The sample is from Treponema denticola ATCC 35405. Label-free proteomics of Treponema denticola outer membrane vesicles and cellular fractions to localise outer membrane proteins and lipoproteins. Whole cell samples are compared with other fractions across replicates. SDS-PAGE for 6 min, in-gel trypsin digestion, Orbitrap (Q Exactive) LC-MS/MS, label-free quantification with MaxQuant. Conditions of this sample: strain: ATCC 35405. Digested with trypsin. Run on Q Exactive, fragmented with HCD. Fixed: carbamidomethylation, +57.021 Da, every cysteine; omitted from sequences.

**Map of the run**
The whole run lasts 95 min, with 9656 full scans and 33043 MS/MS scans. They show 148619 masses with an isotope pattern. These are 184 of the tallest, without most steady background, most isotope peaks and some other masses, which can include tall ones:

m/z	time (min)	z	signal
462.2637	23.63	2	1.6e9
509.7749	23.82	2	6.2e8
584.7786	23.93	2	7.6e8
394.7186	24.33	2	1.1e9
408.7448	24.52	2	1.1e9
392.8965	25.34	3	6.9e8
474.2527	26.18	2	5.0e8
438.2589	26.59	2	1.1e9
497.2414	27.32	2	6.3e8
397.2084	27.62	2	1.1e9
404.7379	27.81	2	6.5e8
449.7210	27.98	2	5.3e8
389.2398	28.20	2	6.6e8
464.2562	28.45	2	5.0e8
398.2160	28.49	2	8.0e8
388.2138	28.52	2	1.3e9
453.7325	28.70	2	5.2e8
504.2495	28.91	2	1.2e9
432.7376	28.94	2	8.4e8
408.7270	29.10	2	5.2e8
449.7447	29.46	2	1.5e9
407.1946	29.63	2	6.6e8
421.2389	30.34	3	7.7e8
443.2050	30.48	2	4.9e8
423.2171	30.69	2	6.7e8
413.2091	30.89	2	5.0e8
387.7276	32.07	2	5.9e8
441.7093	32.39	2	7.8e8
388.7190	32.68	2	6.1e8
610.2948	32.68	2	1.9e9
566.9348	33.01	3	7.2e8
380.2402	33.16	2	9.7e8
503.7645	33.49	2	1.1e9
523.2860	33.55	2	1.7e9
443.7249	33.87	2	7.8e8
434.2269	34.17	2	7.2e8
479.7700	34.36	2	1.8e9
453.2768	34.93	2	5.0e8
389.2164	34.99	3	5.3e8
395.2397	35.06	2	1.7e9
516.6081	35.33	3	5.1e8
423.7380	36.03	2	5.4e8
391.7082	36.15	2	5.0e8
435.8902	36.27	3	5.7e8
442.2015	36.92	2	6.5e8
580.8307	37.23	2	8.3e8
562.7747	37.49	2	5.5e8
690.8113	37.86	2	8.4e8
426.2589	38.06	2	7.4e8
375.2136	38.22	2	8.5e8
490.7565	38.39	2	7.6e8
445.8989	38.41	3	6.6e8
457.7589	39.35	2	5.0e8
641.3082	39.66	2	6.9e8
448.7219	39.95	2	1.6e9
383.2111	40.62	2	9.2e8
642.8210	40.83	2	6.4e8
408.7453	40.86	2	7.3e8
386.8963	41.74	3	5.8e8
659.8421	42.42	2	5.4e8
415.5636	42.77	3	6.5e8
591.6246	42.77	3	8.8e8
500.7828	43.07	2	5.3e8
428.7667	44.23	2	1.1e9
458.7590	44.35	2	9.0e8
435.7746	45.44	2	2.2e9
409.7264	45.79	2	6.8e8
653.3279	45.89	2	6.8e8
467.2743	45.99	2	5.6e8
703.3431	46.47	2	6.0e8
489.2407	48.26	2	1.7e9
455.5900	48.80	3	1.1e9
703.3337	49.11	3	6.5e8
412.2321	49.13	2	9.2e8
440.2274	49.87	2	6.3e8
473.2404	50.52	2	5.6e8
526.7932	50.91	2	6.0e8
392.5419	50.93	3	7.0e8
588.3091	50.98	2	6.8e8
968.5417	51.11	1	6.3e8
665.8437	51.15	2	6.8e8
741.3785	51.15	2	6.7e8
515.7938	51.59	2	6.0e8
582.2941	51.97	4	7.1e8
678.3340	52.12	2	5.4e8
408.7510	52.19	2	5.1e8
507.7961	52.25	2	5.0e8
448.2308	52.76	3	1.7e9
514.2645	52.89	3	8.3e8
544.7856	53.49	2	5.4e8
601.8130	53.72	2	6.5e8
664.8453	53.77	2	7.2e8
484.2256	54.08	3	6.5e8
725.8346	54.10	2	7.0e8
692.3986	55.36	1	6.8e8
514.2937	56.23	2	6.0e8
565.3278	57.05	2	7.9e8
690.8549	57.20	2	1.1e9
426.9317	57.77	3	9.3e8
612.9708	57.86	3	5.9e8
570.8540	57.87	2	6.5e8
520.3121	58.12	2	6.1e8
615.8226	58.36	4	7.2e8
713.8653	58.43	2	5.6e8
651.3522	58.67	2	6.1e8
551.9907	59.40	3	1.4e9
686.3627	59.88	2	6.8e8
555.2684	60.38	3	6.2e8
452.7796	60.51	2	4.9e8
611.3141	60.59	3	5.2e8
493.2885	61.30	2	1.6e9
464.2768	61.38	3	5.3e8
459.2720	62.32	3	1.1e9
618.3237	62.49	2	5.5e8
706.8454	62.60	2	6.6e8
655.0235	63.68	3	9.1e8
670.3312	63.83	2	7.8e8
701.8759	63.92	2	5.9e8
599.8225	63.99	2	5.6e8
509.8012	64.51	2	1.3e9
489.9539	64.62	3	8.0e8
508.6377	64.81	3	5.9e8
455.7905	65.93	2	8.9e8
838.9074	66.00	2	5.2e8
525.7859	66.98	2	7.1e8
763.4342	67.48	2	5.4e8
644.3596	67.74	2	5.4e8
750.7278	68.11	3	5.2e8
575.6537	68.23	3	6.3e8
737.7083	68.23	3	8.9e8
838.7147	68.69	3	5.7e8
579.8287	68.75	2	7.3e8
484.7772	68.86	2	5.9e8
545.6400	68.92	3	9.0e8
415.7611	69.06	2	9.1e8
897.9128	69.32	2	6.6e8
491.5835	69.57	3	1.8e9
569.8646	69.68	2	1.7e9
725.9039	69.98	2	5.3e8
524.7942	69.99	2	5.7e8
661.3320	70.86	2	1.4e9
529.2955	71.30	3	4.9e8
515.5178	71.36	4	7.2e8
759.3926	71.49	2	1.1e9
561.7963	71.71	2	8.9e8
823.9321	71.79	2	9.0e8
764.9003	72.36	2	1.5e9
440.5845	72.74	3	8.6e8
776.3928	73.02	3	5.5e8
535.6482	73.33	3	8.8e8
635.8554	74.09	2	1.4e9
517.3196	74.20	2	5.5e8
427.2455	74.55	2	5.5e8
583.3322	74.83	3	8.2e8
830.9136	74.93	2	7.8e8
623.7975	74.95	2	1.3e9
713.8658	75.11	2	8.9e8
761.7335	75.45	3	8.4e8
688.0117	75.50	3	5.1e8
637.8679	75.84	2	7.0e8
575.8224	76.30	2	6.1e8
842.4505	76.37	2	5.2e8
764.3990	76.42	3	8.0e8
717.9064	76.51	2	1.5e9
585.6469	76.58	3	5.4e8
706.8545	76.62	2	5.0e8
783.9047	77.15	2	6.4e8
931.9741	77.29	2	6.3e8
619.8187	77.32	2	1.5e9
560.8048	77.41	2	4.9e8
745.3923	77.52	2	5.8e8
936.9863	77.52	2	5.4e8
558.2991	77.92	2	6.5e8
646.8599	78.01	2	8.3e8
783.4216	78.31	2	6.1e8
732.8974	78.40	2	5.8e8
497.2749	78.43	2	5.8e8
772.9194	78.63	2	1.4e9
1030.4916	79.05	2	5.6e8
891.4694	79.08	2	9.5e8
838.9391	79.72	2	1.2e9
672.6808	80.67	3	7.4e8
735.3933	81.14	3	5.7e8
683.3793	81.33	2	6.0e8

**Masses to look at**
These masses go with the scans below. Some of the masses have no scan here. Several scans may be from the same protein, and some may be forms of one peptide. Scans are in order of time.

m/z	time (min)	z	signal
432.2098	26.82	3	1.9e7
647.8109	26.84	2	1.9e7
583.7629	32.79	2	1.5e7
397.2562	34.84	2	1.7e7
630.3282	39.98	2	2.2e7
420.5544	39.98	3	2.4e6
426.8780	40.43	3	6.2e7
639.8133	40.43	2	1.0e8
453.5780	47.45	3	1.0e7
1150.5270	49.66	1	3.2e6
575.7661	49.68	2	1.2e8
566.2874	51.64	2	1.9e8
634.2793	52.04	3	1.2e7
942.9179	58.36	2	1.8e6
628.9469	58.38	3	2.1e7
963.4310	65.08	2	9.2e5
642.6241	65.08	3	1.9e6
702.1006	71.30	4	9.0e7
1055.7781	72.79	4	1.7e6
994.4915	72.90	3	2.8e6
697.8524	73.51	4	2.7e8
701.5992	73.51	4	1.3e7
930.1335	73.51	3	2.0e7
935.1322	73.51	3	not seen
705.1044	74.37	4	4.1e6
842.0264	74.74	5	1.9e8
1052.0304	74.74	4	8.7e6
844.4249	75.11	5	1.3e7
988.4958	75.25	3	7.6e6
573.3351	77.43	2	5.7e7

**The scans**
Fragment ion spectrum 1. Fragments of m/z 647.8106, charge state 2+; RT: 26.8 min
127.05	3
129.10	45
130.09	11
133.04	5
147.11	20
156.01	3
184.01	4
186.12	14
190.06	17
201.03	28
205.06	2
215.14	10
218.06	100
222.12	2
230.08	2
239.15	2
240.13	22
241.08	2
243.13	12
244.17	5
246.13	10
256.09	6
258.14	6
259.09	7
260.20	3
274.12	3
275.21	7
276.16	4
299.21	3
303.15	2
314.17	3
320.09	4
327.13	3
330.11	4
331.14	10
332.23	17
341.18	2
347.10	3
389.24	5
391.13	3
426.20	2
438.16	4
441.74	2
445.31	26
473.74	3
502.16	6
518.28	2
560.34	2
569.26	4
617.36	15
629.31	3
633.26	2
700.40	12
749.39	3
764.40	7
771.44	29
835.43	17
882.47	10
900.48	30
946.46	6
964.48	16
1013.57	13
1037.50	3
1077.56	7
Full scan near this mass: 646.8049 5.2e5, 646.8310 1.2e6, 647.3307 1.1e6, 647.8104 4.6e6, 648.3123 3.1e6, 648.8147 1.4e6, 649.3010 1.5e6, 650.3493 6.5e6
Assignment: GCIEAM(+15.99)GDLGKK - 99%
Fragment ions: 129.10 -> y1-18 | 130.09 -> y1-17 | 133.04 -> immonium C(cam) | 147.11 -> y1 | 186.12 -> internal-GK | 190.06 -> a2 | 205.06 -> internal-M(+15.99)G | 215.14 -> internal-IE-28 | 218.06 -> b2 | 243.13 -> internal-IE | 246.13 -> internal-CI-28 | 274.12 -> internal-CI | 275.21 -> y2 | 299.21 -> internal-LGK | 303.15 -> a3 | 314.17 -> internal-IEA | 320.09 -> internal-M(+15.99)GD | 331.14 -> b3 | 332.23 -> y3 | 391.13 -> internal-AM(+15.99)GD | 445.31 -> y4 | 473.74 -> y9-18^2 | 560.34 -> y5 | 617.36 -> y6 | 700.40 -> y7-64 | 764.40 -> y7 | 771.44 -> y8-64 | 835.43 -> y8 | 900.48 -> y9-64 | 946.46 -> y9-18 | 964.48 -> y9 | 1013.57 -> y10-64 | 1077.56 -> y10

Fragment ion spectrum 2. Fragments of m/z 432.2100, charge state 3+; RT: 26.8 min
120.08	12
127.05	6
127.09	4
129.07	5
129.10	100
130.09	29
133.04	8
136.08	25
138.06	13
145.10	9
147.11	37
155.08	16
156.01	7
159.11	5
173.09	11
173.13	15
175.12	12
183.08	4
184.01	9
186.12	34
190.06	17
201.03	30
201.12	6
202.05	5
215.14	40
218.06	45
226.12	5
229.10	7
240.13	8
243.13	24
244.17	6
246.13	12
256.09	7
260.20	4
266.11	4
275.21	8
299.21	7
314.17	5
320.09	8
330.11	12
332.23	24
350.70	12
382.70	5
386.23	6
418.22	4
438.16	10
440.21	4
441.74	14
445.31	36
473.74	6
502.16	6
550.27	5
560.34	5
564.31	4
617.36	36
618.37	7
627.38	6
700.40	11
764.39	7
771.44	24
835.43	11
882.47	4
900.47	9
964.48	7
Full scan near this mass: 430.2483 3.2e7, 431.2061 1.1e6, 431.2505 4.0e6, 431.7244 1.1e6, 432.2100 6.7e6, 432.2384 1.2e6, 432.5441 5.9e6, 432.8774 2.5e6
Same neutral mass as scan 1, in a different charge state and at about the same time. Shared peaks include scan 1's y2, y3, y4, y5, y6, y7, y8 and y9.
Assignment: GCIEAM(+15.99)GDLGKK - 99%
Fragment ions: 129.10 -> y1-18 | 130.09 -> y1-17 | 133.04 -> immonium C(cam) | 147.11 -> y1 | 190.06 -> a2 | 218.06 -> b2 | 275.21 -> y2 | 299.21 -> internal-LGK | 314.17 -> internal-IEA | 320.09 -> internal-M(+15.99)GD | 332.23 -> y3 | 350.70 -> y7-64^2 | 382.70 -> y7^2 | 418.22 -> y8^2 | 445.31 -> y4 | 473.74 -> y9-18^2 | 560.34 -> y5 | 617.36 -> y6 | 700.40 -> y7-64 | 764.39 -> y7 | 771.44 -> y8-64 | 835.43 -> y8 | 964.48 -> y9

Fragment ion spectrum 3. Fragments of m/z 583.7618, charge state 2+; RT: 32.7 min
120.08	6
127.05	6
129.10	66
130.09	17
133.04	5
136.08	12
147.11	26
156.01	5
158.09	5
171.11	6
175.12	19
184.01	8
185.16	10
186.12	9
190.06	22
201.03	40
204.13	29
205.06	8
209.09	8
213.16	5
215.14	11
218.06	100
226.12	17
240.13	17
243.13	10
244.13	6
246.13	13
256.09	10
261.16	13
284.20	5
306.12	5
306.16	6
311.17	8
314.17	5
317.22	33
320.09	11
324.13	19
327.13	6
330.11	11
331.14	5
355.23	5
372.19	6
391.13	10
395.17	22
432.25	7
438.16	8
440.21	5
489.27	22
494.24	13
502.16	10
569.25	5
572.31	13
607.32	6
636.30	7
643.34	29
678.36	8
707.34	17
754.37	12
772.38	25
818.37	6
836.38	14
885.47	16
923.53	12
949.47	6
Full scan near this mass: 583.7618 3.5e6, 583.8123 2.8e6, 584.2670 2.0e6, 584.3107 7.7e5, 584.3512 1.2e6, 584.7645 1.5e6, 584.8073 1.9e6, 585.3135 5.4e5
Against scan 1, this peptide measures about 128.10 Da lighter. Recurring here: that scan's b2, b3 and y1. Shifted by that mass: scan 1's y3 to 204.13 (y2 here), y4 to 317.22 (y3 here), y5 to 432.25 (y4 here), y6 to 489.27 (y5 here), y7 to 636.30 (y6 here).
Assignment: GCIEAM(+15.99)GDLGK - 99%
Fragment ions: 129.10 -> y1-18 | 130.09 -> y1-17 | 133.04 -> immonium C(cam) | 147.11 -> y1 | 186.12 -> y2-18 | 190.06 -> a2 | 204.13 -> y2 | 218.06 -> b2 | 314.17 -> internal-IEA | 317.22 -> y3 | 320.09 -> internal-M(+15.99)GD | 331.14 -> b3 | 391.13 -> internal-AM(+15.99)GD | 432.25 -> y4 | 489.27 -> y5 | 572.31 -> y6-64 | 636.30 -> y6 | 643.34 -> y7-64 | 707.34 -> y7 | 772.38 -> y8-64 | 818.37 -> y8-18 | 836.38 -> y8 | 885.47 -> y9-64 | 949.47 -> y9

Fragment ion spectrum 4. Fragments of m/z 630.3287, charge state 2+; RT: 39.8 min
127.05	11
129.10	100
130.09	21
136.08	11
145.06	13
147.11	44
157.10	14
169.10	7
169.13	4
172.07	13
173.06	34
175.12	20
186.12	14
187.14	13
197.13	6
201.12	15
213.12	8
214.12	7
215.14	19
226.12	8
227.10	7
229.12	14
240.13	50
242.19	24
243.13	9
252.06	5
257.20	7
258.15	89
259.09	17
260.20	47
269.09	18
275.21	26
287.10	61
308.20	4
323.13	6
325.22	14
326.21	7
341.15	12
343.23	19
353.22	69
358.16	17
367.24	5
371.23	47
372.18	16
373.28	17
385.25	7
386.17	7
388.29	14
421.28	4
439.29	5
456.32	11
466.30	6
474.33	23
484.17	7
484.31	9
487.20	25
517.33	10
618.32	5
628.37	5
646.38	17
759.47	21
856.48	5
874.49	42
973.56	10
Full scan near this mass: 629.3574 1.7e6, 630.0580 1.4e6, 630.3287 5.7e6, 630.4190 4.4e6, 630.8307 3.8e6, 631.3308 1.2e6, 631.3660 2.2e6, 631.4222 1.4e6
Assignment: DGNVDIEELKK - 99%
Fragment ions: 129.10 -> y1-18 | 130.09 -> y1-17 | 145.06 -> a2 | 147.11 -> y1 | 173.06 -> b2 | 257.20 -> y2-18 | 269.09 -> b3-18 | 275.21 -> y2 | 287.10 -> b3 | 358.16 -> internal-DIE | 371.23 -> y6-18^2 | 372.18 -> internal-IEE | 386.17 -> b4 | 388.29 -> y3 | 484.17 -> b5-17 | 487.20 -> internal-DIEE | 517.33 -> y4 | 628.37 -> y5-18 | 646.38 -> y5 | 759.47 -> y6 | 856.48 -> y7-18 | 874.49 -> y7 | 973.56 -> y8

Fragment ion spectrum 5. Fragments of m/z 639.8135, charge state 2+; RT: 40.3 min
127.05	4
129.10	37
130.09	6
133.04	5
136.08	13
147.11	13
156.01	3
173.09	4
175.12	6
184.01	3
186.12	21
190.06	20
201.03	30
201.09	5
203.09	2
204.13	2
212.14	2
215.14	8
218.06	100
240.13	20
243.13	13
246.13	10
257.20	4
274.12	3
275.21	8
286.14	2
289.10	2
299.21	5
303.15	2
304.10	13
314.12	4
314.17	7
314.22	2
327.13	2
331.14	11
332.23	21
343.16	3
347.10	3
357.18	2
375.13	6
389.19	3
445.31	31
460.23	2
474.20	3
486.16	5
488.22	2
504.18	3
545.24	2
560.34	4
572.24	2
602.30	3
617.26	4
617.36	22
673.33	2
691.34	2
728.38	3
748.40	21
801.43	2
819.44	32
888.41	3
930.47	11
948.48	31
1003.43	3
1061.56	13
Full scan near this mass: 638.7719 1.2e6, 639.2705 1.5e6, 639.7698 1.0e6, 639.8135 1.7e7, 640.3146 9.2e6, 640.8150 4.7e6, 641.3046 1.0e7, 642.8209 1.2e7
Relative to scan 1, the neutral mass is about 15.99 Da lighter. The peaks in common include scan 1's b2, b3, y1, y2, y3, y4, y5 and y6. Moved by the same mass: scan 1's y7 to 748.40, y8 to 819.44, y9 to 948.48, y10 to 1061.56.
Assignment: GCIEAMGDLGKK - 99%
Fragment ions: 129.10 -> y1-18 | 130.09 -> y1-17 | 133.04 -> immonium C(cam) | 147.11 -> y1 | 173.09 -> internal-EA-28 | 186.12 -> internal-GK | 190.06 -> a2 | 201.09 -> internal-EA | 203.09 -> internal-AM | 215.14 -> internal-IE-28 | 218.06 -> b2 | 243.13 -> internal-IE | 246.13 -> internal-CI-28 | 257.20 -> y2-18 | 274.12 -> internal-CI | 275.21 -> y2 | 286.14 -> internal-GDL | 299.21 -> internal-LGK | 303.15 -> a3 | 304.10 -> internal-MGD | 314.17 -> internal-IEA | 314.22 -> y3-18 | 331.14 -> b3 | 332.23 -> y3 | 343.16 -> internal-GDLG | 375.13 -> internal-AMGD | 445.31 -> y4 | 474.20 -> internal-CIEA | 560.34 -> y5 | 602.30 -> y11-18^2 | 617.36 -> y6 | 748.40 -> y7 | 801.43 -> y8-18 | 819.44 -> y8 | 930.47 -> y9-18 | 948.48 -> y9 | 1061.56 -> y10

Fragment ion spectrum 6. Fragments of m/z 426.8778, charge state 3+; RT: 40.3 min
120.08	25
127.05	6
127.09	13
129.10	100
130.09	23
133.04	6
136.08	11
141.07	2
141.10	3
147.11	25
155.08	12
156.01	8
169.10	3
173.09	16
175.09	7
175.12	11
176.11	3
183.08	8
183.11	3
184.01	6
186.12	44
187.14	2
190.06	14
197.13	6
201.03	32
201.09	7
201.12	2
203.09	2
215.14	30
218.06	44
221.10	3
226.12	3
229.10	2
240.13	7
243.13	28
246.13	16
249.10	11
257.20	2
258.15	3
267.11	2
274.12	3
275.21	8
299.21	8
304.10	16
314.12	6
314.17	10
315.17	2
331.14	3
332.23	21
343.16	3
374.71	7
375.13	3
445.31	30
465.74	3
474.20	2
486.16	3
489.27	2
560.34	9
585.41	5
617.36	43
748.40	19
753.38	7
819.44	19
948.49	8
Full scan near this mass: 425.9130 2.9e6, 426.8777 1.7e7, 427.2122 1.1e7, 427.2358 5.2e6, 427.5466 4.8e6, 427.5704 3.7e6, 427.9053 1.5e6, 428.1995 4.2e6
Same neutral mass as scan 5, in a different charge state and at about the same time. Shared peaks include scan 5's y2, y3, y4, y5, y6, y7, y8 and y9.
Assignment: GCIEAMGDLGKK - 99%
Fragment ions: 129.10 -> y1-18 | 130.09 -> y1-17 | 133.04 -> immonium C(cam) | 147.11 -> y1 | 190.06 -> a2 | 218.06 -> b2 | 257.20 -> y2-18 | 275.21 -> y2 | 299.21 -> internal-LGK | 304.10 -> internal-MGD | 314.17 -> internal-IEA | 331.14 -> b3 | 332.23 -> y3 | 343.16 -> internal-GDLG | 374.71 -> y7^2 | 375.13 -> internal-AMGD | 445.31 -> y4 | 465.74 -> y9-18^2 | 474.20 -> internal-CIEA | 560.34 -> y5 | 617.36 -> y6 | 748.40 -> y7 | 819.44 -> y8 | 948.49 -> y9

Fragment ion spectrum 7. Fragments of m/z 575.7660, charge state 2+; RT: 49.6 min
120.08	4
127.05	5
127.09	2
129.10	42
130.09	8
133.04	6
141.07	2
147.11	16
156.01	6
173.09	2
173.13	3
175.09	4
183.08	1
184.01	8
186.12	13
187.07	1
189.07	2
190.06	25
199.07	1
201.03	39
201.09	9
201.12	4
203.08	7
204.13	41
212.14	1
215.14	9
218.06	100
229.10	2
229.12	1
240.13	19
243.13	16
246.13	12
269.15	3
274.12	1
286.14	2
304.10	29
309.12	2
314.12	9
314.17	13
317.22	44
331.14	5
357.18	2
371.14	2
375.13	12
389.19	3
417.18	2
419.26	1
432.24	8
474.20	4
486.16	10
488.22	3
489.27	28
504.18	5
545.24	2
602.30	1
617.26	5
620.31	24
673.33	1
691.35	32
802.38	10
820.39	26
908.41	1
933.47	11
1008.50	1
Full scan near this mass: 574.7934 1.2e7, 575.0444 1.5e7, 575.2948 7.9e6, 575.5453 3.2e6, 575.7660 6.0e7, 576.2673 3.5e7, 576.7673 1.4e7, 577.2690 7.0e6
Against scan 3, the neutral mass is about 15.99 Da lighter. Shared peaks include scan 3's b2, b3, y1, y2, y3, y4 and y5. Moved by the same mass: scan 3's y6 to 620.31, y7 to 691.35, y8 to 820.39, y9 to 933.47.
Assignment: GCIEAMGDLGK - 99%
Fragment ions: 129.10 -> y1-18 | 130.09 -> y1-17 | 133.04 -> immonium C(cam) | 147.11 -> y1 | 173.09 -> internal-EA-28 | 175.09 -> internal-AM-28 | 183.08 -> internal-EA-18 | 186.12 -> y2-18 | 189.07 -> internal-MG | 190.06 -> a2 | 201.09 -> internal-EA | 201.12 -> internal-DL-28 | 203.08 -> internal-AM | 204.13 -> y2 | 215.14 -> internal-IE-28 | 218.06 -> b2 | 229.12 -> internal-DL | 243.13 -> internal-IE | 246.13 -> internal-CI-28 | 274.12 -> internal-CI | 286.14 -> internal-GDL | 304.10 -> internal-MGD | 314.17 -> internal-IEA | 317.22 -> y3 | 331.14 -> b3 | 375.13 -> internal-AMGD | 417.18 -> internal-MGDL | 432.24 -> y4 | 474.20 -> internal-CIEA | 489.27 -> y5 | 602.30 -> y6-18 | 620.31 -> y6 | 673.33 -> y7-18 | 691.35 -> y7 | 802.38 -> y8-18 | 820.39 -> y8 | 933.47 -> y9

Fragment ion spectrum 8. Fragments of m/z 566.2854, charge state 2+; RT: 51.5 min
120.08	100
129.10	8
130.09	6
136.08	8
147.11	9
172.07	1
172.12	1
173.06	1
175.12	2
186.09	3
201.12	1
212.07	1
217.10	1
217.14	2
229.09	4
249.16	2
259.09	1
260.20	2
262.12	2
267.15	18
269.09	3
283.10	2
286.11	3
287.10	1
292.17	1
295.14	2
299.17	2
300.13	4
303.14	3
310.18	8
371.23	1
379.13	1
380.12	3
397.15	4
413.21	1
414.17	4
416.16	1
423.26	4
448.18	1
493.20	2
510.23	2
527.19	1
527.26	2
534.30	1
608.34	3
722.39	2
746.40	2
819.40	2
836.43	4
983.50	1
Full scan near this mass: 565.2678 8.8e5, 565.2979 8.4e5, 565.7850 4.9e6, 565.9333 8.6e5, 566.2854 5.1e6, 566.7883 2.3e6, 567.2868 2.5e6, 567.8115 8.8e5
Assignment: FFNNGQLYK picked at isotope +1 - 90%
Fragment ions: 120.08 -> immonium F | 129.10 -> y1-18 | 130.09 -> y1-17 | 136.08 -> immonium Y | 147.11 -> y1 | 172.07 -> internal-NG | 186.09 -> internal-GQ | 229.09 -> internal-NN | 262.12 -> internal-FN | 267.15 -> a2 | 286.11 -> internal-NNG | 292.17 -> y2-18 | 295.14 -> b2 | 299.17 -> internal-GQL | 300.13 -> internal-NGQ | 310.18 -> y2 | 413.21 -> internal-NGQL | 414.17 -> internal-NNGQ | 423.26 -> y3 | 534.30 -> y4-17 | 608.34 -> y5 | 722.39 -> y6 | 819.40 -> y7-17 | 836.43 -> y7 | 983.50 -> y8

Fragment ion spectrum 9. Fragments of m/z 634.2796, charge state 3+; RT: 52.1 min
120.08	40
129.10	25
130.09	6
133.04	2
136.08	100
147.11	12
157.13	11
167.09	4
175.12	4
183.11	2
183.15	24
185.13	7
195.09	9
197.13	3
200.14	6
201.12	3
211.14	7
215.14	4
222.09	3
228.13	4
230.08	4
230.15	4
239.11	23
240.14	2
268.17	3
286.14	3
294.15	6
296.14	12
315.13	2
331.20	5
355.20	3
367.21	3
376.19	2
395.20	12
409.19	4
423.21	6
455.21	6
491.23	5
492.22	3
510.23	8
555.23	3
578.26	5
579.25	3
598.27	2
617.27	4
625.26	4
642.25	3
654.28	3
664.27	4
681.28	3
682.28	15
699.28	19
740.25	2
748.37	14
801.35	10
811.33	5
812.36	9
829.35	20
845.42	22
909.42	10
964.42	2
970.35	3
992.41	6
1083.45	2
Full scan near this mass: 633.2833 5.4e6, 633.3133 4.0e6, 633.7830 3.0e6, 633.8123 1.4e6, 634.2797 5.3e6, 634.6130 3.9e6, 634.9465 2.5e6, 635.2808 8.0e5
Assignment: THGVDN(+0.98)GFYPLGSCTM(+15.99)K - 99%
Fragment ions: 120.08 -> immonium F | 129.10 -> y1-18 | 130.09 -> y1-17 | 133.04 -> immonium C(cam) | 136.08 -> immonium Y | 147.11 -> y1 | 167.09 -> internal-HG-28 | 183.15 -> internal-PL-28 | 195.09 -> internal-HG | 211.14 -> internal-PL | 230.15 -> y2-64 | 239.11 -> b2 | 268.17 -> internal-PLG | 294.15 -> y2 | 296.14 -> b3 | 331.20 -> y3-64 | 355.20 -> internal-PLGS | 367.21 -> a4 | 395.20 -> b4 | 409.19 -> internal-HGVD | 423.21 -> y8-64^2 | 455.21 -> y8^2 | 491.23 -> y4-64 | 492.22 -> b5-18 | 510.23 -> b5 | 555.23 -> y4 | 578.26 -> y5-64 | 625.26 -> b6 | 642.25 -> y5 | 654.28 -> a7 | 664.27 -> b7-18 | 682.28 -> b7 | 699.28 -> y6 | 748.37 -> y7-64 | 801.35 -> a8 | 811.33 -> b8-18 | 812.36 -> y7 | 829.35 -> b8 | 845.42 -> y8-64 | 909.42 -> y8 | 964.42 -> a9 | 992.41 -> b9

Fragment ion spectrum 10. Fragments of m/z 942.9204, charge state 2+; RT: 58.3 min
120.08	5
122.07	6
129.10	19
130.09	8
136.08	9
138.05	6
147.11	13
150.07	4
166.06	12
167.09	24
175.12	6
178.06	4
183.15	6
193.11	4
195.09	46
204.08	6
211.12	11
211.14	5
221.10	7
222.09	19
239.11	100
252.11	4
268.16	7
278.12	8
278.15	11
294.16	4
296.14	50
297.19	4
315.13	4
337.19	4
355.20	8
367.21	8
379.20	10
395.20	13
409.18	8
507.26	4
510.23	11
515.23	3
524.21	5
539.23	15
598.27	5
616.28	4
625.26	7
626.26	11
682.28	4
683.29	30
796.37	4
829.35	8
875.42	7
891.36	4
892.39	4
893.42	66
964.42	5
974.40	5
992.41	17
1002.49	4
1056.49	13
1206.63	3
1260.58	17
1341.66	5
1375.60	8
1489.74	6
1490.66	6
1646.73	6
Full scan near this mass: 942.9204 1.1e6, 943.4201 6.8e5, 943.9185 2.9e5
Against scan 9, the neutral mass is about 15.99 Da lighter. The peaks in common include that scan's b3, b4, b5, b6, b7, b8, b9 and y1. Moved by the same mass: scan 9's y2 to 278.15, y4 to 539.23, y5 to 626.26, y6 to 683.29, y7 to 796.37.
Assignment: THGVDN(+0.98)GFYPLGSCTMK - 99%
Fragment ions: 120.08 -> immonium F | 129.10 -> y1-18 | 130.09 -> y1-17 | 136.08 -> immonium Y | 147.11 -> y1 | 167.09 -> internal-HG-28 | 183.15 -> internal-PL-28 | 195.09 -> internal-HG | 211.12 -> a2 | 211.14 -> internal-PL | 221.10 -> b2-18 | 239.11 -> b2 | 268.16 -> internal-PLG | 278.12 -> b3-18 | 278.15 -> y2 | 294.16 -> internal-HGV | 296.14 -> b3 | 355.20 -> internal-PLGS | 367.21 -> a4 | 379.20 -> y3 | 395.20 -> b4 | 409.18 -> internal-HGVD | 510.23 -> b5 | 515.23 -> internal-PLGSC | 539.23 -> y4 | 616.28 -> internal-PLGSCT | 625.26 -> b6 | 626.26 -> y5 | 682.28 -> b7 | 683.29 -> y6 | 796.37 -> y7 | 829.35 -> b8 | 875.42 -> y8-18 | 892.39 -> y16^2 | 893.42 -> y8 | 964.42 -> a9 | 974.40 -> b9-18 | 992.41 -> b9 | 1056.49 -> y9 | 1260.58 -> y11 | 1375.60 -> y12 | 1646.73 -> y15

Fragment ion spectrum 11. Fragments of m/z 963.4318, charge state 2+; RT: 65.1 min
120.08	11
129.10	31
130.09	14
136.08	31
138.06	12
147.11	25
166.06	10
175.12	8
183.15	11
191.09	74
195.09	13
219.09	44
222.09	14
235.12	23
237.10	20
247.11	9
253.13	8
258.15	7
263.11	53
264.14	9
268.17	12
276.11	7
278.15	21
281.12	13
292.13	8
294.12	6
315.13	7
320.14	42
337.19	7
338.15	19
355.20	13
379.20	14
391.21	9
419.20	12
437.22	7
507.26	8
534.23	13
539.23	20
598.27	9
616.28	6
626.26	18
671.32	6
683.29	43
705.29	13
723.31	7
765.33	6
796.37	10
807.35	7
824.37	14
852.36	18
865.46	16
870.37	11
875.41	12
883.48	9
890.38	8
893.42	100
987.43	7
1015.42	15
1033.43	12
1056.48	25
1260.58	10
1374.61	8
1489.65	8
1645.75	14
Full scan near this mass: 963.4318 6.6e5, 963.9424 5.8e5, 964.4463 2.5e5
Relative to scan 10, this peptide measures about 41.02 Da heavier. Recurring here: scan 10's y3, y4, y5, y6, y7, y8, y9 and y11. Moved by the same mass: that scan's b7 to 723.31, b8 to 870.37, b9 to 1033.43.
Assignment: (+42.01)-THGVDNGFYPLGSCTMK - 90%
Fragment ions: 120.08 -> immonium F | 129.10 -> y1-18 | 130.09 -> y1-17 | 136.08 -> immonium Y | 147.11 -> y1 | 195.09 -> internal-HG | 253.13 -> a2 | 258.15 -> internal-LGS | 263.11 -> b2-18 | 268.17 -> internal-PLG | 278.15 -> y2 | 281.12 -> b2 | 320.14 -> b3-18 | 338.15 -> b3 | 355.20 -> internal-PLGS | 379.20 -> y3 | 419.20 -> b4-18 | 437.22 -> b4 | 534.23 -> b5-18 | 539.23 -> y4 | 616.28 -> internal-PLGSCT | 626.26 -> y5 | 683.29 -> y6 | 705.29 -> b7-18 | 723.31 -> b7 | 765.33 -> b14-18^2 | 796.37 -> y7 | 852.36 -> b8-18 | 870.37 -> b8 | 875.41 -> y8-18 | 890.38 -> b16^2 | 893.42 -> y8 | 1015.42 -> b9-18 | 1033.43 -> b9 | 1056.48 -> y9 | 1260.58 -> y11 | 1374.61 -> y12 | 1489.65 -> y13 | 1645.75 -> y15

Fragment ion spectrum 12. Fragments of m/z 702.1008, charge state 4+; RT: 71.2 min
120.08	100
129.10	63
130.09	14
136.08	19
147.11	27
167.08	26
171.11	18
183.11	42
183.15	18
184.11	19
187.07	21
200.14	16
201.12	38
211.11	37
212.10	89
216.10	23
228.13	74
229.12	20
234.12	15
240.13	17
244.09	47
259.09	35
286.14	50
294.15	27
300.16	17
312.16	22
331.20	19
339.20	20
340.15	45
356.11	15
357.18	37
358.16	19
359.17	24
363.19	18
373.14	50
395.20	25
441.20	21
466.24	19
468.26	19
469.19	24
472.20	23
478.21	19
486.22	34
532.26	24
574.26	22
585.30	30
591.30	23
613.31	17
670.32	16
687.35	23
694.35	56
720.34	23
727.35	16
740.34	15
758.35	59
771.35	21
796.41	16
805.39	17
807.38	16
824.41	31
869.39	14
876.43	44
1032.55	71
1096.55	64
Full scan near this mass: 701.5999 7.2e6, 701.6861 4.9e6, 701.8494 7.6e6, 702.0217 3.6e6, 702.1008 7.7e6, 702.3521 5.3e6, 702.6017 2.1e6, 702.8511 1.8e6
Assignment: LNEEVADLPNFTNIHPLQPEHTM(+15.99)K picked at isotope +2 - 85%
Fragment ions: 120.08 -> immonium F | 129.10 -> y1-18 | 130.09 -> y1-17 | 147.11 -> y1 | 200.14 -> a2 | 211.11 -> b2-17 | 228.13 -> b2 | 286.14 -> internal-VAD | 294.15 -> y2 | 300.16 -> internal-EVA | 331.20 -> y3-64 | 339.20 -> internal-PLQ | 340.15 -> b3-17 | 357.18 -> b3 | 358.16 -> internal-EEV | 359.17 -> internal-PNF | 373.14 -> internal-NEE | 395.20 -> y3 | 466.24 -> internal-TNIH | 468.26 -> y4-64 | 469.19 -> b4-17 | 472.20 -> internal-NEEV | 486.22 -> b4 | 532.26 -> y4 | 574.26 -> internal-PNFTN | 687.35 -> internal-PNFTNI | 694.35 -> y6-64 | 740.34 -> y6-18 | 758.35 -> y6 | 771.35 -> b7 | 869.39 -> y7-17 | 1032.55 -> y9-64 | 1096.55 -> y9

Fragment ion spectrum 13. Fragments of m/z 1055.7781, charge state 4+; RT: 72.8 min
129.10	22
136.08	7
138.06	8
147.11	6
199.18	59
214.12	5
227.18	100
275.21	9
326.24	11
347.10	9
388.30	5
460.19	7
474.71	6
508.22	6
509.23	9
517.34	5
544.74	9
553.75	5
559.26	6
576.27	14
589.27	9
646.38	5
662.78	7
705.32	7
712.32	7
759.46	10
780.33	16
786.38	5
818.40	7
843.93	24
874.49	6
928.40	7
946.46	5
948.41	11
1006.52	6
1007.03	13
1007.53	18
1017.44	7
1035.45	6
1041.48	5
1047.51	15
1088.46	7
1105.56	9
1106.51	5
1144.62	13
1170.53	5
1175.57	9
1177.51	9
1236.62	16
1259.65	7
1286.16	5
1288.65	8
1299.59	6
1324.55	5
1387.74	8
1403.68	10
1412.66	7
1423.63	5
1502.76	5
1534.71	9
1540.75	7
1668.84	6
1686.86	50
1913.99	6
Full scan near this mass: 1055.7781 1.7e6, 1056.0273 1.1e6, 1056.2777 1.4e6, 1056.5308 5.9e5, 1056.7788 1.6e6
Relative to scan 4, the neutral mass is about 2960.44 Da heavier. Recurring here: scan 4's y1, y2, y3, y4, y5, y6 and y7.
Assignment: ILVPDSAHGTNPASAAM(+15.99)VGCEIVNIPSDKDGNVDIEELKK - 99%
Fragment ions: 129.10 -> y1-18 | 147.11 -> y1 | 199.18 -> a2 | 214.12 -> internal-VN | 227.18 -> b2 | 275.21 -> y2 | 326.24 -> b3 | 347.10 -> internal-GCE | 388.30 -> y3 | 460.19 -> internal-GCEI | 508.22 -> internal-PDSAH | 517.34 -> y4 | 646.38 -> y5 | 759.46 -> y6 | 843.93 -> y15^2 | 874.49 -> y7 | 1007.03 -> y18^2 | 1007.53 -> y18^2 isotope | 1105.56 -> b11 | 1144.62 -> y10 | 1175.57 -> y33^3 | 1236.62 -> y22^2 | 1259.65 -> y11 | 1286.16 -> y23^2 | 1387.74 -> y12 | 1502.76 -> b16 | 1668.84 -> y15-18 | 1686.86 -> y15 | 1913.99 -> y17

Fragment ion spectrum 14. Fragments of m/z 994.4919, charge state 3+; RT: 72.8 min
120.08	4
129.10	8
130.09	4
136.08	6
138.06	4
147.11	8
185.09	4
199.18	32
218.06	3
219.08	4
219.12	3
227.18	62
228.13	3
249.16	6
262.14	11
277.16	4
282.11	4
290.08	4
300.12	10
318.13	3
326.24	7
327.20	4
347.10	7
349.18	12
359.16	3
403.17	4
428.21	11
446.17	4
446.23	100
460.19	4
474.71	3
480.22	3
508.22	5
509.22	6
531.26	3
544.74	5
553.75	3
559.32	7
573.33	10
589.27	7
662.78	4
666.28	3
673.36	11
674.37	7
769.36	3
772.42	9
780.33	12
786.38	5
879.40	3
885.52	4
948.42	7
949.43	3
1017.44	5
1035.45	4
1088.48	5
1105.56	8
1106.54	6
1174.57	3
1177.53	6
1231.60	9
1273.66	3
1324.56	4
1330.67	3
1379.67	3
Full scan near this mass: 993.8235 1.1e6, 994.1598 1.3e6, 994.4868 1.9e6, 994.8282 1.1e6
Assignment: ILVPDSAHGTNPASAAM(+15.99)VGCEIVNIPSDK picked at isotope +2 - 99%
Fragment ions: 129.10 -> y1-18 | 130.09 -> y1-17 | 147.11 -> y1 | 185.09 -> internal-PS | 199.18 -> a2 | 218.06 -> internal-GC | 219.08 -> internal-AM(+15.99) | 227.18 -> b2 | 228.13 -> internal-NI | 262.14 -> y2 | 282.11 -> internal-PDS-18 | 290.08 -> internal-CE | 300.12 -> internal-PDS | 326.24 -> b3 | 327.20 -> internal-IVN | 347.10 -> internal-GCE | 349.18 -> y3 | 403.17 -> internal-CEI | 428.21 -> y4-18 | 446.17 -> internal-VGCE | 446.23 -> y4 | 460.19 -> internal-GCEI | 508.22 -> internal-PDSAH | 509.22 -> internal-PDSAH isotope | 673.36 -> y6 | 772.42 -> y7 | 1105.56 -> b11 | 1174.57 -> y10 | 1231.60 -> y11 | 1273.66 -> b13 | 1330.67 -> y12

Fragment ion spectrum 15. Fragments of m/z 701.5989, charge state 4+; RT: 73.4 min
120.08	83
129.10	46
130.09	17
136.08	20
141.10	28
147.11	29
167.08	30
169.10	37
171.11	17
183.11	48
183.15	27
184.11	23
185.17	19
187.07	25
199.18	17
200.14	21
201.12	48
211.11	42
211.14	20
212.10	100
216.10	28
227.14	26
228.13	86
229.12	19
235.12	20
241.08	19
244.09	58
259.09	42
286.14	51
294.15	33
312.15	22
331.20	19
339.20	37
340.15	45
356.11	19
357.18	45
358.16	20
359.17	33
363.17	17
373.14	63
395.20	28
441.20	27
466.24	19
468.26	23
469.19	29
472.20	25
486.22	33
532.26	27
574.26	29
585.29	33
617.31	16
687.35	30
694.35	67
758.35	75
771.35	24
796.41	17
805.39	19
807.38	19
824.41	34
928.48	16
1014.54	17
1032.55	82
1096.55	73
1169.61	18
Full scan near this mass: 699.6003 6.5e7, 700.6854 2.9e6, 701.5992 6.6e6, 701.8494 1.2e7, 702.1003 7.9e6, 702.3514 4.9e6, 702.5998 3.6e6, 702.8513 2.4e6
Assignment: LNEEVADLPNFTNIHPLQPEHTM(+15.99)K - 99%
Fragment ions: 120.08 -> immonium F | 129.10 -> y1-18 | 130.09 -> y1-17 | 147.11 -> y1 | 200.14 -> a2 | 211.11 -> b2-17 | 228.13 -> b2 | 286.14 -> internal-VAD | 294.15 -> y2 | 339.20 -> internal-PLQ | 340.15 -> b3-17 | 357.18 -> b3 | 358.16 -> internal-EEV | 359.17 -> internal-PNF | 363.17 -> internal-NFT | 373.14 -> internal-NEE | 395.20 -> y3 | 466.24 -> internal-TNIH | 469.19 -> b4-17 | 472.20 -> internal-NEEV | 486.22 -> b4 | 532.26 -> y4 | 574.26 -> internal-PNFTN | 617.31 -> y10^2 | 687.35 -> internal-PNFTNI | 694.35 -> y6-64 | 758.35 -> y6 | 771.35 -> b7 | 1032.55 -> y9-64 | 1096.55 -> y9 | 1169.61 -> y10-64

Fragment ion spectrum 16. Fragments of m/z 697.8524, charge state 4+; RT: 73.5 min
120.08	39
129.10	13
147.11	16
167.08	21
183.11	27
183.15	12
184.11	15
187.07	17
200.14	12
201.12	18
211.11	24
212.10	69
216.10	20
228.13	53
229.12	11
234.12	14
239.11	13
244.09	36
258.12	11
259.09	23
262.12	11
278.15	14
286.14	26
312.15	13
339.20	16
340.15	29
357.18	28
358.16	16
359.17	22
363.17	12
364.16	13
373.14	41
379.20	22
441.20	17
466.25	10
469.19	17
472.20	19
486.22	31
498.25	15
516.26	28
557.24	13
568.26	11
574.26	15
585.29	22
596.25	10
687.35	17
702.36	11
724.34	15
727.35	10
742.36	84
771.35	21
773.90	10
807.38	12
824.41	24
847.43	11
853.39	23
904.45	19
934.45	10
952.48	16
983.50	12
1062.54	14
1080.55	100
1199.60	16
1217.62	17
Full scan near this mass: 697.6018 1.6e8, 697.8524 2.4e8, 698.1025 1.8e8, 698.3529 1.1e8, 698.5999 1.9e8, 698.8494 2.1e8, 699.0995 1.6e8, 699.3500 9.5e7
Assignment: LNEEVADLPNFTNIHPLQPEHTMK picked at isotope +1 - 95%
Fragment ions: 120.08 -> immonium F | 129.10 -> y1-18 | 147.11 -> y1 | 184.11 -> internal-PN-28 | 187.07 -> internal-AD | 200.14 -> a2 | 201.12 -> internal-EV-28 | 211.11 -> b2-17 | 212.10 -> internal-PN | 216.10 -> internal-TN | 228.13 -> b2 | 229.12 -> internal-EV | 234.12 -> internal-NF-28 | 239.11 -> internal-HT | 244.09 -> internal-NE | 259.09 -> internal-EE | 262.12 -> internal-NF | 278.15 -> y2 | 286.14 -> internal-VAD | 339.20 -> internal-PLQ | 340.15 -> b3-17 | 357.18 -> b3 | 359.17 -> internal-PNF | 363.17 -> y6-17^2 | 364.16 -> internal-PEH | 373.14 -> internal-NEE | 379.20 -> y3 | 469.19 -> b4-17 | 472.20 -> internal-NEEV | 486.22 -> b4 | 498.25 -> y4-18 | 516.26 -> y4 | 568.26 -> b5-17 | 574.26 -> internal-PNFTN | 585.29 -> b5 | 596.25 -> internal-PEHTM | 687.35 -> internal-PNFTNI | 702.36 -> internal-PLQPEH | 724.34 -> y6-18 | 742.36 -> y6 | 771.35 -> b7 | 853.39 -> y7-17 | 952.48 -> y16^2 | 983.50 -> y8 | 1062.54 -> y9-18 | 1080.55 -> y9 | 1199.60 -> y10-18 | 1217.62 -> y10

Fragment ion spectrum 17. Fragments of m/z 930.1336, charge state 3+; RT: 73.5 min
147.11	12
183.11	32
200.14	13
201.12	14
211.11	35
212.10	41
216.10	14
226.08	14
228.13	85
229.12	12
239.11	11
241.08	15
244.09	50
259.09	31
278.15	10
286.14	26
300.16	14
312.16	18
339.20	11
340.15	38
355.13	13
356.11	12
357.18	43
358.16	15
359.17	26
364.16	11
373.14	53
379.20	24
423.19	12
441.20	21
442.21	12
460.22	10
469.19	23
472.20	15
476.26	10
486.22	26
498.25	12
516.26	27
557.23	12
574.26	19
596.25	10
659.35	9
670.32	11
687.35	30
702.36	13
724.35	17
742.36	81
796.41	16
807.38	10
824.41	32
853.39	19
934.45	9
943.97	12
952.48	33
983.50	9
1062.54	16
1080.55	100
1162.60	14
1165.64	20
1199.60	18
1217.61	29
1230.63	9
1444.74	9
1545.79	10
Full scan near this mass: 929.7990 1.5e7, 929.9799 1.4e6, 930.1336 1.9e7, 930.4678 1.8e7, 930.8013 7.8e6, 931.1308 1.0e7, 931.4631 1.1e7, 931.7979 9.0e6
Assignment: LNEEVADLPNFTNIHPLQPEHTMK picked at isotope +1 - 99%
Fragment ions: 147.11 -> y1 | 200.14 -> a2 | 211.11 -> b2-17 | 212.10 -> internal-PN | 216.10 -> internal-TN | 226.08 -> internal-NE-18 | 228.13 -> b2 | 239.11 -> internal-HT | 241.08 -> internal-EE-18 | 244.09 -> internal-NE | 259.09 -> internal-EE | 278.15 -> y2 | 286.14 -> internal-VAD | 300.16 -> internal-EVA | 339.20 -> internal-PLQ | 340.15 -> b3-17 | 355.13 -> internal-NEE-18 | 357.18 -> b3 | 358.16 -> internal-EEV | 359.17 -> internal-PNF | 364.16 -> internal-PEH | 373.14 -> internal-NEE | 379.20 -> y3 | 460.22 -> internal-PNFT | 469.19 -> b4-17 | 472.20 -> internal-NEEV | 476.26 -> internal-HPLQ | 486.22 -> b4 | 498.25 -> y4-18 | 516.26 -> y4 | 574.26 -> internal-PNFTN | 596.25 -> internal-PEHTM | 687.35 -> internal-PNFTNI | 702.36 -> internal-PLQPEH | 724.35 -> y6-18 | 742.36 -> y6 | 853.39 -> y7-17 | 943.97 -> y16-17^2 | 952.48 -> y16^2 | 983.50 -> y8 | 1062.54 -> y9-18 | 1080.55 -> y9 | 1199.60 -> y10-18 | 1217.61 -> y10 | 1444.74 -> y12 | 1545.79 -> y13

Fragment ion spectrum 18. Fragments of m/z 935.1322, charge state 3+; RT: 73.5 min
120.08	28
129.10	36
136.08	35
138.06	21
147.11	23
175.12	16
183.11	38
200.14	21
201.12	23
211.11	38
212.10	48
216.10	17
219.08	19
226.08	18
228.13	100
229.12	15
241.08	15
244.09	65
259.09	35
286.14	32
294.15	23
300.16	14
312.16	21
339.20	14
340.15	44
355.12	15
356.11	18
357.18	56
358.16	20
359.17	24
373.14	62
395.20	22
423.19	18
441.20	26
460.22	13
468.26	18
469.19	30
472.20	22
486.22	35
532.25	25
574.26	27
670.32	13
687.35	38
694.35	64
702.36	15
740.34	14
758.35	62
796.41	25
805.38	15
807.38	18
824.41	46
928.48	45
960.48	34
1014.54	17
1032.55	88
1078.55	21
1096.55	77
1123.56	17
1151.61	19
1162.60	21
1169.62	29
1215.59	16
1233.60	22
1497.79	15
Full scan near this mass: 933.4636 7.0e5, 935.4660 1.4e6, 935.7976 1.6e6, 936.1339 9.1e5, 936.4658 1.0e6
The same neutral mass as scan 15, at another charge and at about the same time. The peaks in common include that scan's b3, b4, y1, y2, y3, y4, y6 and y9.
Assignment: LNEEVADLPNFTNIHPLQPEHTM(+15.99)K - 90%
Fragment ions: 120.08 -> immonium F | 129.10 -> y1-18 | 147.11 -> y1 | 200.14 -> a2 | 211.11 -> b2-17 | 228.13 -> b2 | 286.14 -> internal-VAD | 294.15 -> y2 | 300.16 -> internal-EVA | 339.20 -> internal-PLQ | 340.15 -> b3-17 | 355.12 -> internal-NEE-18 | 357.18 -> b3 | 358.16 -> internal-EEV | 359.17 -> internal-PNF | 373.14 -> internal-NEE | 395.20 -> y3 | 460.22 -> internal-PNFT | 469.19 -> b4-17 | 472.20 -> internal-NEEV | 486.22 -> b4 | 532.25 -> y4 | 574.26 -> internal-PNFTN | 687.35 -> internal-PNFTNI | 694.35 -> y6-64 | 702.36 -> internal-PLQPEH | 740.34 -> y6-18 | 758.35 -> y6 | 928.48 -> y16-64^2 | 960.48 -> y16^2 | 1032.55 -> y9-64 | 1078.55 -> y9-18 | 1096.55 -> y9 | 1169.62 -> y10-64 | 1215.59 -> y10-18 | 1233.60 -> y10 | 1497.79 -> y13-64

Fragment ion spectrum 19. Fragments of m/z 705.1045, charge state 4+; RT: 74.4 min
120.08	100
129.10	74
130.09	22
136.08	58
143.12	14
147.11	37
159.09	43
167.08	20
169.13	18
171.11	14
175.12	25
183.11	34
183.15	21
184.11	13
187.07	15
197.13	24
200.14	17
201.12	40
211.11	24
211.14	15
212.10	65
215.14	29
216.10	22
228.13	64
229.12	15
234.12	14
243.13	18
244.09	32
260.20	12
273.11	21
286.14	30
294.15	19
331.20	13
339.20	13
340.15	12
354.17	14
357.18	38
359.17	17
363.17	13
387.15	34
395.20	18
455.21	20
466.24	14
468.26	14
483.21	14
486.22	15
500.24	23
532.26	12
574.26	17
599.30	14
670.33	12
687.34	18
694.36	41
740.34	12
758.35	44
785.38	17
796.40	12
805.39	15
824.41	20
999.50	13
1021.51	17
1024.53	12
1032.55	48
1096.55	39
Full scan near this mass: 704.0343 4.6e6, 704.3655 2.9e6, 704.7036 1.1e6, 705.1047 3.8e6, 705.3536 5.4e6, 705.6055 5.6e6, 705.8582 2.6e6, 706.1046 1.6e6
Relative to scan 18, the neutral mass is about 14.01 Da heavier. Recurring here: scan 18's b2, b3, y1, y2, y3, y4, y6 and y9. Shifted by that mass: scan 18's b4 to 500.24.
Assignment: LNEE(+14.02)VADLPNFTNIHPLQPEHTM(+15.99)K - 85%
Fragment ions: 120.08 -> immonium F | 129.10 -> y1-18 | 130.09 -> y1-17 | 147.11 -> y1 | 200.14 -> a2 | 211.11 -> b2-17 | 228.13 -> b2 | 286.14 -> internal-VAD | 294.15 -> y2 | 331.20 -> y3-64 | 339.20 -> internal-PLQ | 340.15 -> b3-17 | 357.18 -> b3 | 359.17 -> internal-PNF | 363.17 -> internal-NFT | 387.15 -> internal-NEE(+14.02) | 395.20 -> y3 | 466.24 -> internal-TNIH | 468.26 -> y4-64 | 483.21 -> b4-17 | 486.22 -> internal-NEE(+14.02)V | 500.24 -> b4 | 532.26 -> y4 | 574.26 -> internal-PNFTN | 599.30 -> b5 | 694.36 -> y6-64 | 740.34 -> y6-18 | 758.35 -> y6 | 785.38 -> b7 | 999.50 -> y8 | 1032.55 -> y9-64 | 1096.55 -> y9

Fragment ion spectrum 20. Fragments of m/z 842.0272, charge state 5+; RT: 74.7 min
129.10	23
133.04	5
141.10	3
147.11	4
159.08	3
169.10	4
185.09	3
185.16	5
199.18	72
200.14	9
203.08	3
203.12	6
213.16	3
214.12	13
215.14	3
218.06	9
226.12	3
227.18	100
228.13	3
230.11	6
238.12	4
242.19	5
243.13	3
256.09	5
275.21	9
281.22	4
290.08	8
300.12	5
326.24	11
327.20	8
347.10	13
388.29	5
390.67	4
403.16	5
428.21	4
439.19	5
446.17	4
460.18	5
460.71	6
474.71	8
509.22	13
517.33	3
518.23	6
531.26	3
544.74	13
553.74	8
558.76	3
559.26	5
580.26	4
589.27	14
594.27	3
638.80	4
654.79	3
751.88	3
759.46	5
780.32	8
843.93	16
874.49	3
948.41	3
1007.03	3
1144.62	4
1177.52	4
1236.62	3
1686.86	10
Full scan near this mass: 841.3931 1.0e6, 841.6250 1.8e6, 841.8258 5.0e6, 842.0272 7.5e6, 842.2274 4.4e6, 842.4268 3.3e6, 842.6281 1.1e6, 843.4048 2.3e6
Assignment: ILVPDSAHGTNPASAAMVGCEIVNIPSDKDGNVDIEELKK picked at isotope +2 - 85%
Fragment ions: 129.10 -> y1-18 | 133.04 -> immonium C(cam) | 141.10 -> internal-PA-28 | 147.11 -> y1 | 159.08 -> internal-SA | 169.10 -> internal-PA | 185.09 -> internal-PS | 185.16 -> internal-LV-28 | 199.18 -> a2 | 200.14 -> internal-NI-28 | 203.08 -> internal-AM | 213.16 -> internal-LV | 214.12 -> internal-VN | 215.14 -> internal-EI-28 | 218.06 -> internal-GC | 227.18 -> b2 | 228.13 -> internal-NI | 230.11 -> internal-ASA | 242.19 -> internal-LK | 243.13 -> internal-EI | 275.21 -> y2 | 290.08 -> internal-CE | 300.12 -> internal-PDS | 326.24 -> b3 | 327.20 -> internal-IVN | 347.10 -> internal-GCE | 388.29 -> y3 | 403.16 -> internal-CEI | 428.21 -> internal-PSDK | 446.17 -> internal-VGCE | 517.33 -> y4 | 751.88 -> b16^2 | 759.46 -> y6 | 843.93 -> y15^2 | 874.49 -> y7 | 1007.03 -> y18^2 | 1144.62 -> y10 | 1236.62 -> y22^2 | 1686.86 -> y15

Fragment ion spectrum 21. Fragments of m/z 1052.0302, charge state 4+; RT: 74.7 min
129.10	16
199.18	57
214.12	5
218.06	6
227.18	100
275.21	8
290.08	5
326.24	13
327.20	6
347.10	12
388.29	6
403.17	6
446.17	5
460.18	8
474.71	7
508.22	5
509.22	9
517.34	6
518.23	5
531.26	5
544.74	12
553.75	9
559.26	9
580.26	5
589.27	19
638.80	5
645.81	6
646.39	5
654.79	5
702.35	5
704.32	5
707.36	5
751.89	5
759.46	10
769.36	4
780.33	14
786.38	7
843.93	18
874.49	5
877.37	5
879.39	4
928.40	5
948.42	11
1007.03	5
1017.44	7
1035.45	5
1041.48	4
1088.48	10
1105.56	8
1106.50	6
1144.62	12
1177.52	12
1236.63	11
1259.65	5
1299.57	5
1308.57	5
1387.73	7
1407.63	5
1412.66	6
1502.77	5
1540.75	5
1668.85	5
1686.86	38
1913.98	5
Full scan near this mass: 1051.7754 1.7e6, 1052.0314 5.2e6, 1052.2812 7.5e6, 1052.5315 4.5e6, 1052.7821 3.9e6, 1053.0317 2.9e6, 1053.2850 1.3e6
Assignment: ILVPDSAHGTNPASAAMVGCEIVNIPSDKDGNVDIEELKK picked at isotope +1 - 90%
Fragment ions: 129.10 -> y1-18 | 199.18 -> a2 | 214.12 -> internal-VN | 218.06 -> internal-GC | 227.18 -> b2 | 275.21 -> y2 | 290.08 -> internal-CE | 326.24 -> b3 | 327.20 -> internal-IVN | 347.10 -> internal-GCE | 388.29 -> y3 | 403.17 -> internal-CEI | 446.17 -> internal-VGCE | 460.18 -> internal-GCEI | 508.22 -> internal-PDSAH | 509.22 -> internal-PDSAH isotope | 517.34 -> y4 | 707.36 -> b15-18^2 | 751.89 -> b16^2 | 759.46 -> y6 | 843.93 -> y15^2 | 874.49 -> y7 | 1007.03 -> y18^2 | 1105.56 -> b11 | 1144.62 -> y10 | 1236.63 -> y22^2 | 1259.65 -> y11 | 1387.73 -> y12 | 1502.77 -> b16 | 1668.85 -> y15-18 | 1686.86 -> y15 | 1913.98 -> y17

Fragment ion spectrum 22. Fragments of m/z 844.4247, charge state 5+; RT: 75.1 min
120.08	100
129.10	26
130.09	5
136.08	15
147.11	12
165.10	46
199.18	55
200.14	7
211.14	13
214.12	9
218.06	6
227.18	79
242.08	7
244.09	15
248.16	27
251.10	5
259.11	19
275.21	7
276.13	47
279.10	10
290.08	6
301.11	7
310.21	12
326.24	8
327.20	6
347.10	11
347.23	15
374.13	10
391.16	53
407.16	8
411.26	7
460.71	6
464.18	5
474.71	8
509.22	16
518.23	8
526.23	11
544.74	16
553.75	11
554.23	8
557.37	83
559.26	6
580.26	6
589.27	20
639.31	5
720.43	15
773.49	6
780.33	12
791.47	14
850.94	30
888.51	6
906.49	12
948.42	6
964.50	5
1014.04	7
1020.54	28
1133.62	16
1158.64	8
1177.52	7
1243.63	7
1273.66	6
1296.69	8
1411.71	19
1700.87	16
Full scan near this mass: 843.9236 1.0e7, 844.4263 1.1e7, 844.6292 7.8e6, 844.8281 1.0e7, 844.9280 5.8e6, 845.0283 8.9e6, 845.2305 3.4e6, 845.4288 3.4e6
Assignment: ILVPDSAHGTNPASAAMVGCEIVNIPSDKDGNVDIE(+14.02)ELKK - 20%; or ILVPDSAHGTNPASAAMVGCEIVNIPSDKDGNVDIEE(+14.02)LKK - 20%
Fragment ions, assuming the first: 129.10 -> y1-18 | 130.09 -> y1-17 | 147.11 -> y1 | 199.18 -> a2 | 227.18 -> b2 | 275.21 -> y2 | 310.21 -> internal-LVP | 326.24 -> b3 | 327.20 -> internal-IVN | 347.10 -> internal-GCE | 850.94 -> y15^2 | 888.51 -> y7 | 964.50 -> y17^2 | 1014.04 -> y18^2 | 1158.64 -> y10 | 1243.63 -> y22^2 | 1273.66 -> b13 | 1700.87 -> y15

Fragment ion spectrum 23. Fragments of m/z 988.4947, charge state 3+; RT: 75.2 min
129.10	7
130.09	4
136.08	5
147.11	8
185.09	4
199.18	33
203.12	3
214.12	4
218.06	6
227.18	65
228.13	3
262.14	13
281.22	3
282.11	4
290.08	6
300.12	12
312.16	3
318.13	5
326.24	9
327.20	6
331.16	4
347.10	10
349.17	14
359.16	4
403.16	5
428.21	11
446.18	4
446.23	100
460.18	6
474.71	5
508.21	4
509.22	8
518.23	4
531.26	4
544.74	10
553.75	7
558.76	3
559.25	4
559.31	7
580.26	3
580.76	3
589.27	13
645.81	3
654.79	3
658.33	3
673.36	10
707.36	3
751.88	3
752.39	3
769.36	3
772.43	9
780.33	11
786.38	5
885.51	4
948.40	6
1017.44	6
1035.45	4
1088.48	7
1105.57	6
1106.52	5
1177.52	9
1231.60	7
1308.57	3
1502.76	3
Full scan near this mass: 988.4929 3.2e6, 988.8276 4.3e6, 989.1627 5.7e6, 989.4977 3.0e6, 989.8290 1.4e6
Relative to scan 13, this peptide measures about 1256.62 Da lighter. Shared peaks include scan 13's b2, b3, b11, b16 and y1.
Assignment: ILVPDSAHGTNPASAAMVGCEIVNIPSDK - 90%
Fragment ions: 129.10 -> y1-18 | 130.09 -> y1-17 | 147.11 -> y1 | 185.09 -> internal-PS | 199.18 -> a2 | 214.12 -> internal-VN | 218.06 -> internal-GC | 227.18 -> b2 | 228.13 -> internal-NI | 262.14 -> y2 | 282.11 -> internal-PDS-18 | 290.08 -> internal-CE | 300.12 -> internal-PDS | 312.16 -> internal-VPD | 326.24 -> b3 | 327.20 -> internal-IVN | 331.16 -> y3-18 | 347.10 -> internal-GCE | 349.17 -> y3 | 403.16 -> internal-CEI | 428.21 -> y4-18 | 446.23 -> y4 | 460.18 -> internal-GCEI | 508.21 -> internal-PDSAH | 559.31 -> y5 | 673.36 -> y6 | 707.36 -> b15-18^2 | 751.88 -> b16^2 | 752.39 -> b16^2 isotope | 772.43 -> y7 | 885.51 -> y8 | 1105.57 -> b11 | 1231.60 -> y11 | 1502.76 -> b16

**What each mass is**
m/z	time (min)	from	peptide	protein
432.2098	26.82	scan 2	GCIEAM(+15.99)GDLGKK	gcvPB
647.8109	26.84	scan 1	GCIEAM(+15.99)GDLGKK	gcvPB
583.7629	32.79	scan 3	GCIEAM(+15.99)GDLGK	gcvPB
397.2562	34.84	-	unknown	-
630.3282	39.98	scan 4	DGNVDIEELKK	gcvPB
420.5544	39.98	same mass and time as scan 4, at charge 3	DGNVDIEELKK	gcvPB
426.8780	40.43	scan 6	GCIEAMGDLGKK	gcvPB
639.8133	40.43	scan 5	GCIEAMGDLGKK	gcvPB
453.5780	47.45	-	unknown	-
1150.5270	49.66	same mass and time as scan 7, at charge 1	GCIEAMGDLGK	gcvPB
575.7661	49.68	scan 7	GCIEAMGDLGK	gcvPB
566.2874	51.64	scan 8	FFNNGQLYK picked at isotope +1	Oligopeptide/dipeptide ABC transporter, periplasmic peptide-binding protein, putative (Q73P15)
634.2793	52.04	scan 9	THGVDN(+0.98)GFYPLGSCTM(+15.99)K	gcvPB
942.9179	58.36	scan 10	THGVDN(+0.98)GFYPLGSCTMK	gcvPB
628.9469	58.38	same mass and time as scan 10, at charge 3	THGVDN(+0.98)GFYPLGSCTMK	gcvPB
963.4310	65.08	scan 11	(+42.01)-THGVDNGFYPLGSCTMK	gcvPB
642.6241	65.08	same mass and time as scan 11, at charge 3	(+42.01)-THGVDNGFYPLGSCTMK	gcvPB
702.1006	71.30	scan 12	LNEEVADLPNFTNIHPLQPEHTM(+15.99)K picked at isotope +2	gcvPB
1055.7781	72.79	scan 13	ILVPDSAHGTNPASAAM(+15.99)VGCEIVNIPSDKDGNVDIEELKK	gcvPB
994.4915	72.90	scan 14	ILVPDSAHGTNPASAAM(+15.99)VGCEIVNIPSDK picked at isotope +2	gcvPB
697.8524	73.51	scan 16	LNEEVADLPNFTNIHPLQPEHTMK picked at isotope +1	gcvPB
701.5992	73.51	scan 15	LNEEVADLPNFTNIHPLQPEHTM(+15.99)K	gcvPB
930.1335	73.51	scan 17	LNEEVADLPNFTNIHPLQPEHTMK picked at isotope +1	gcvPB
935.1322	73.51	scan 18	LNEEVADLPNFTNIHPLQPEHTM(+15.99)K	gcvPB
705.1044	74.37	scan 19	LNEE(+14.02)VADLPNFTNIHPLQPEHTM(+15.99)K	gcvPB
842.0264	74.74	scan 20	ILVPDSAHGTNPASAAMVGCEIVNIPSDKDGNVDIEELKK picked at isotope +2	gcvPB
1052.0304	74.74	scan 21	ILVPDSAHGTNPASAAMVGCEIVNIPSDKDGNVDIEELKK picked at isotope +1	gcvPB
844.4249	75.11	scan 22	ILVPDSAHGTNPASAAMVGCEIVNIPSDKDGNVDIE(+14.02)ELKK (only a guess)	gcvPB, if the peptide is right
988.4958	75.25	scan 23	ILVPDSAHGTNPASAAMVGCEIVNIPSDK	gcvPB
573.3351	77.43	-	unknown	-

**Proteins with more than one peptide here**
- Scans 1, 2, 3, 4, 5, 6, 7, 9, 10, 11, 12, 13, 14, 15, 16, 17, 18, 19, 20, 21 and 23: 7 peptides of Probable glycine dehydrogenase (decarboxylating) subunit 2 (gcvPB, P62031). These scans cover residues 58-74, 79-114 and 157-196 of its 482 residues. Scan 22 may belong here too.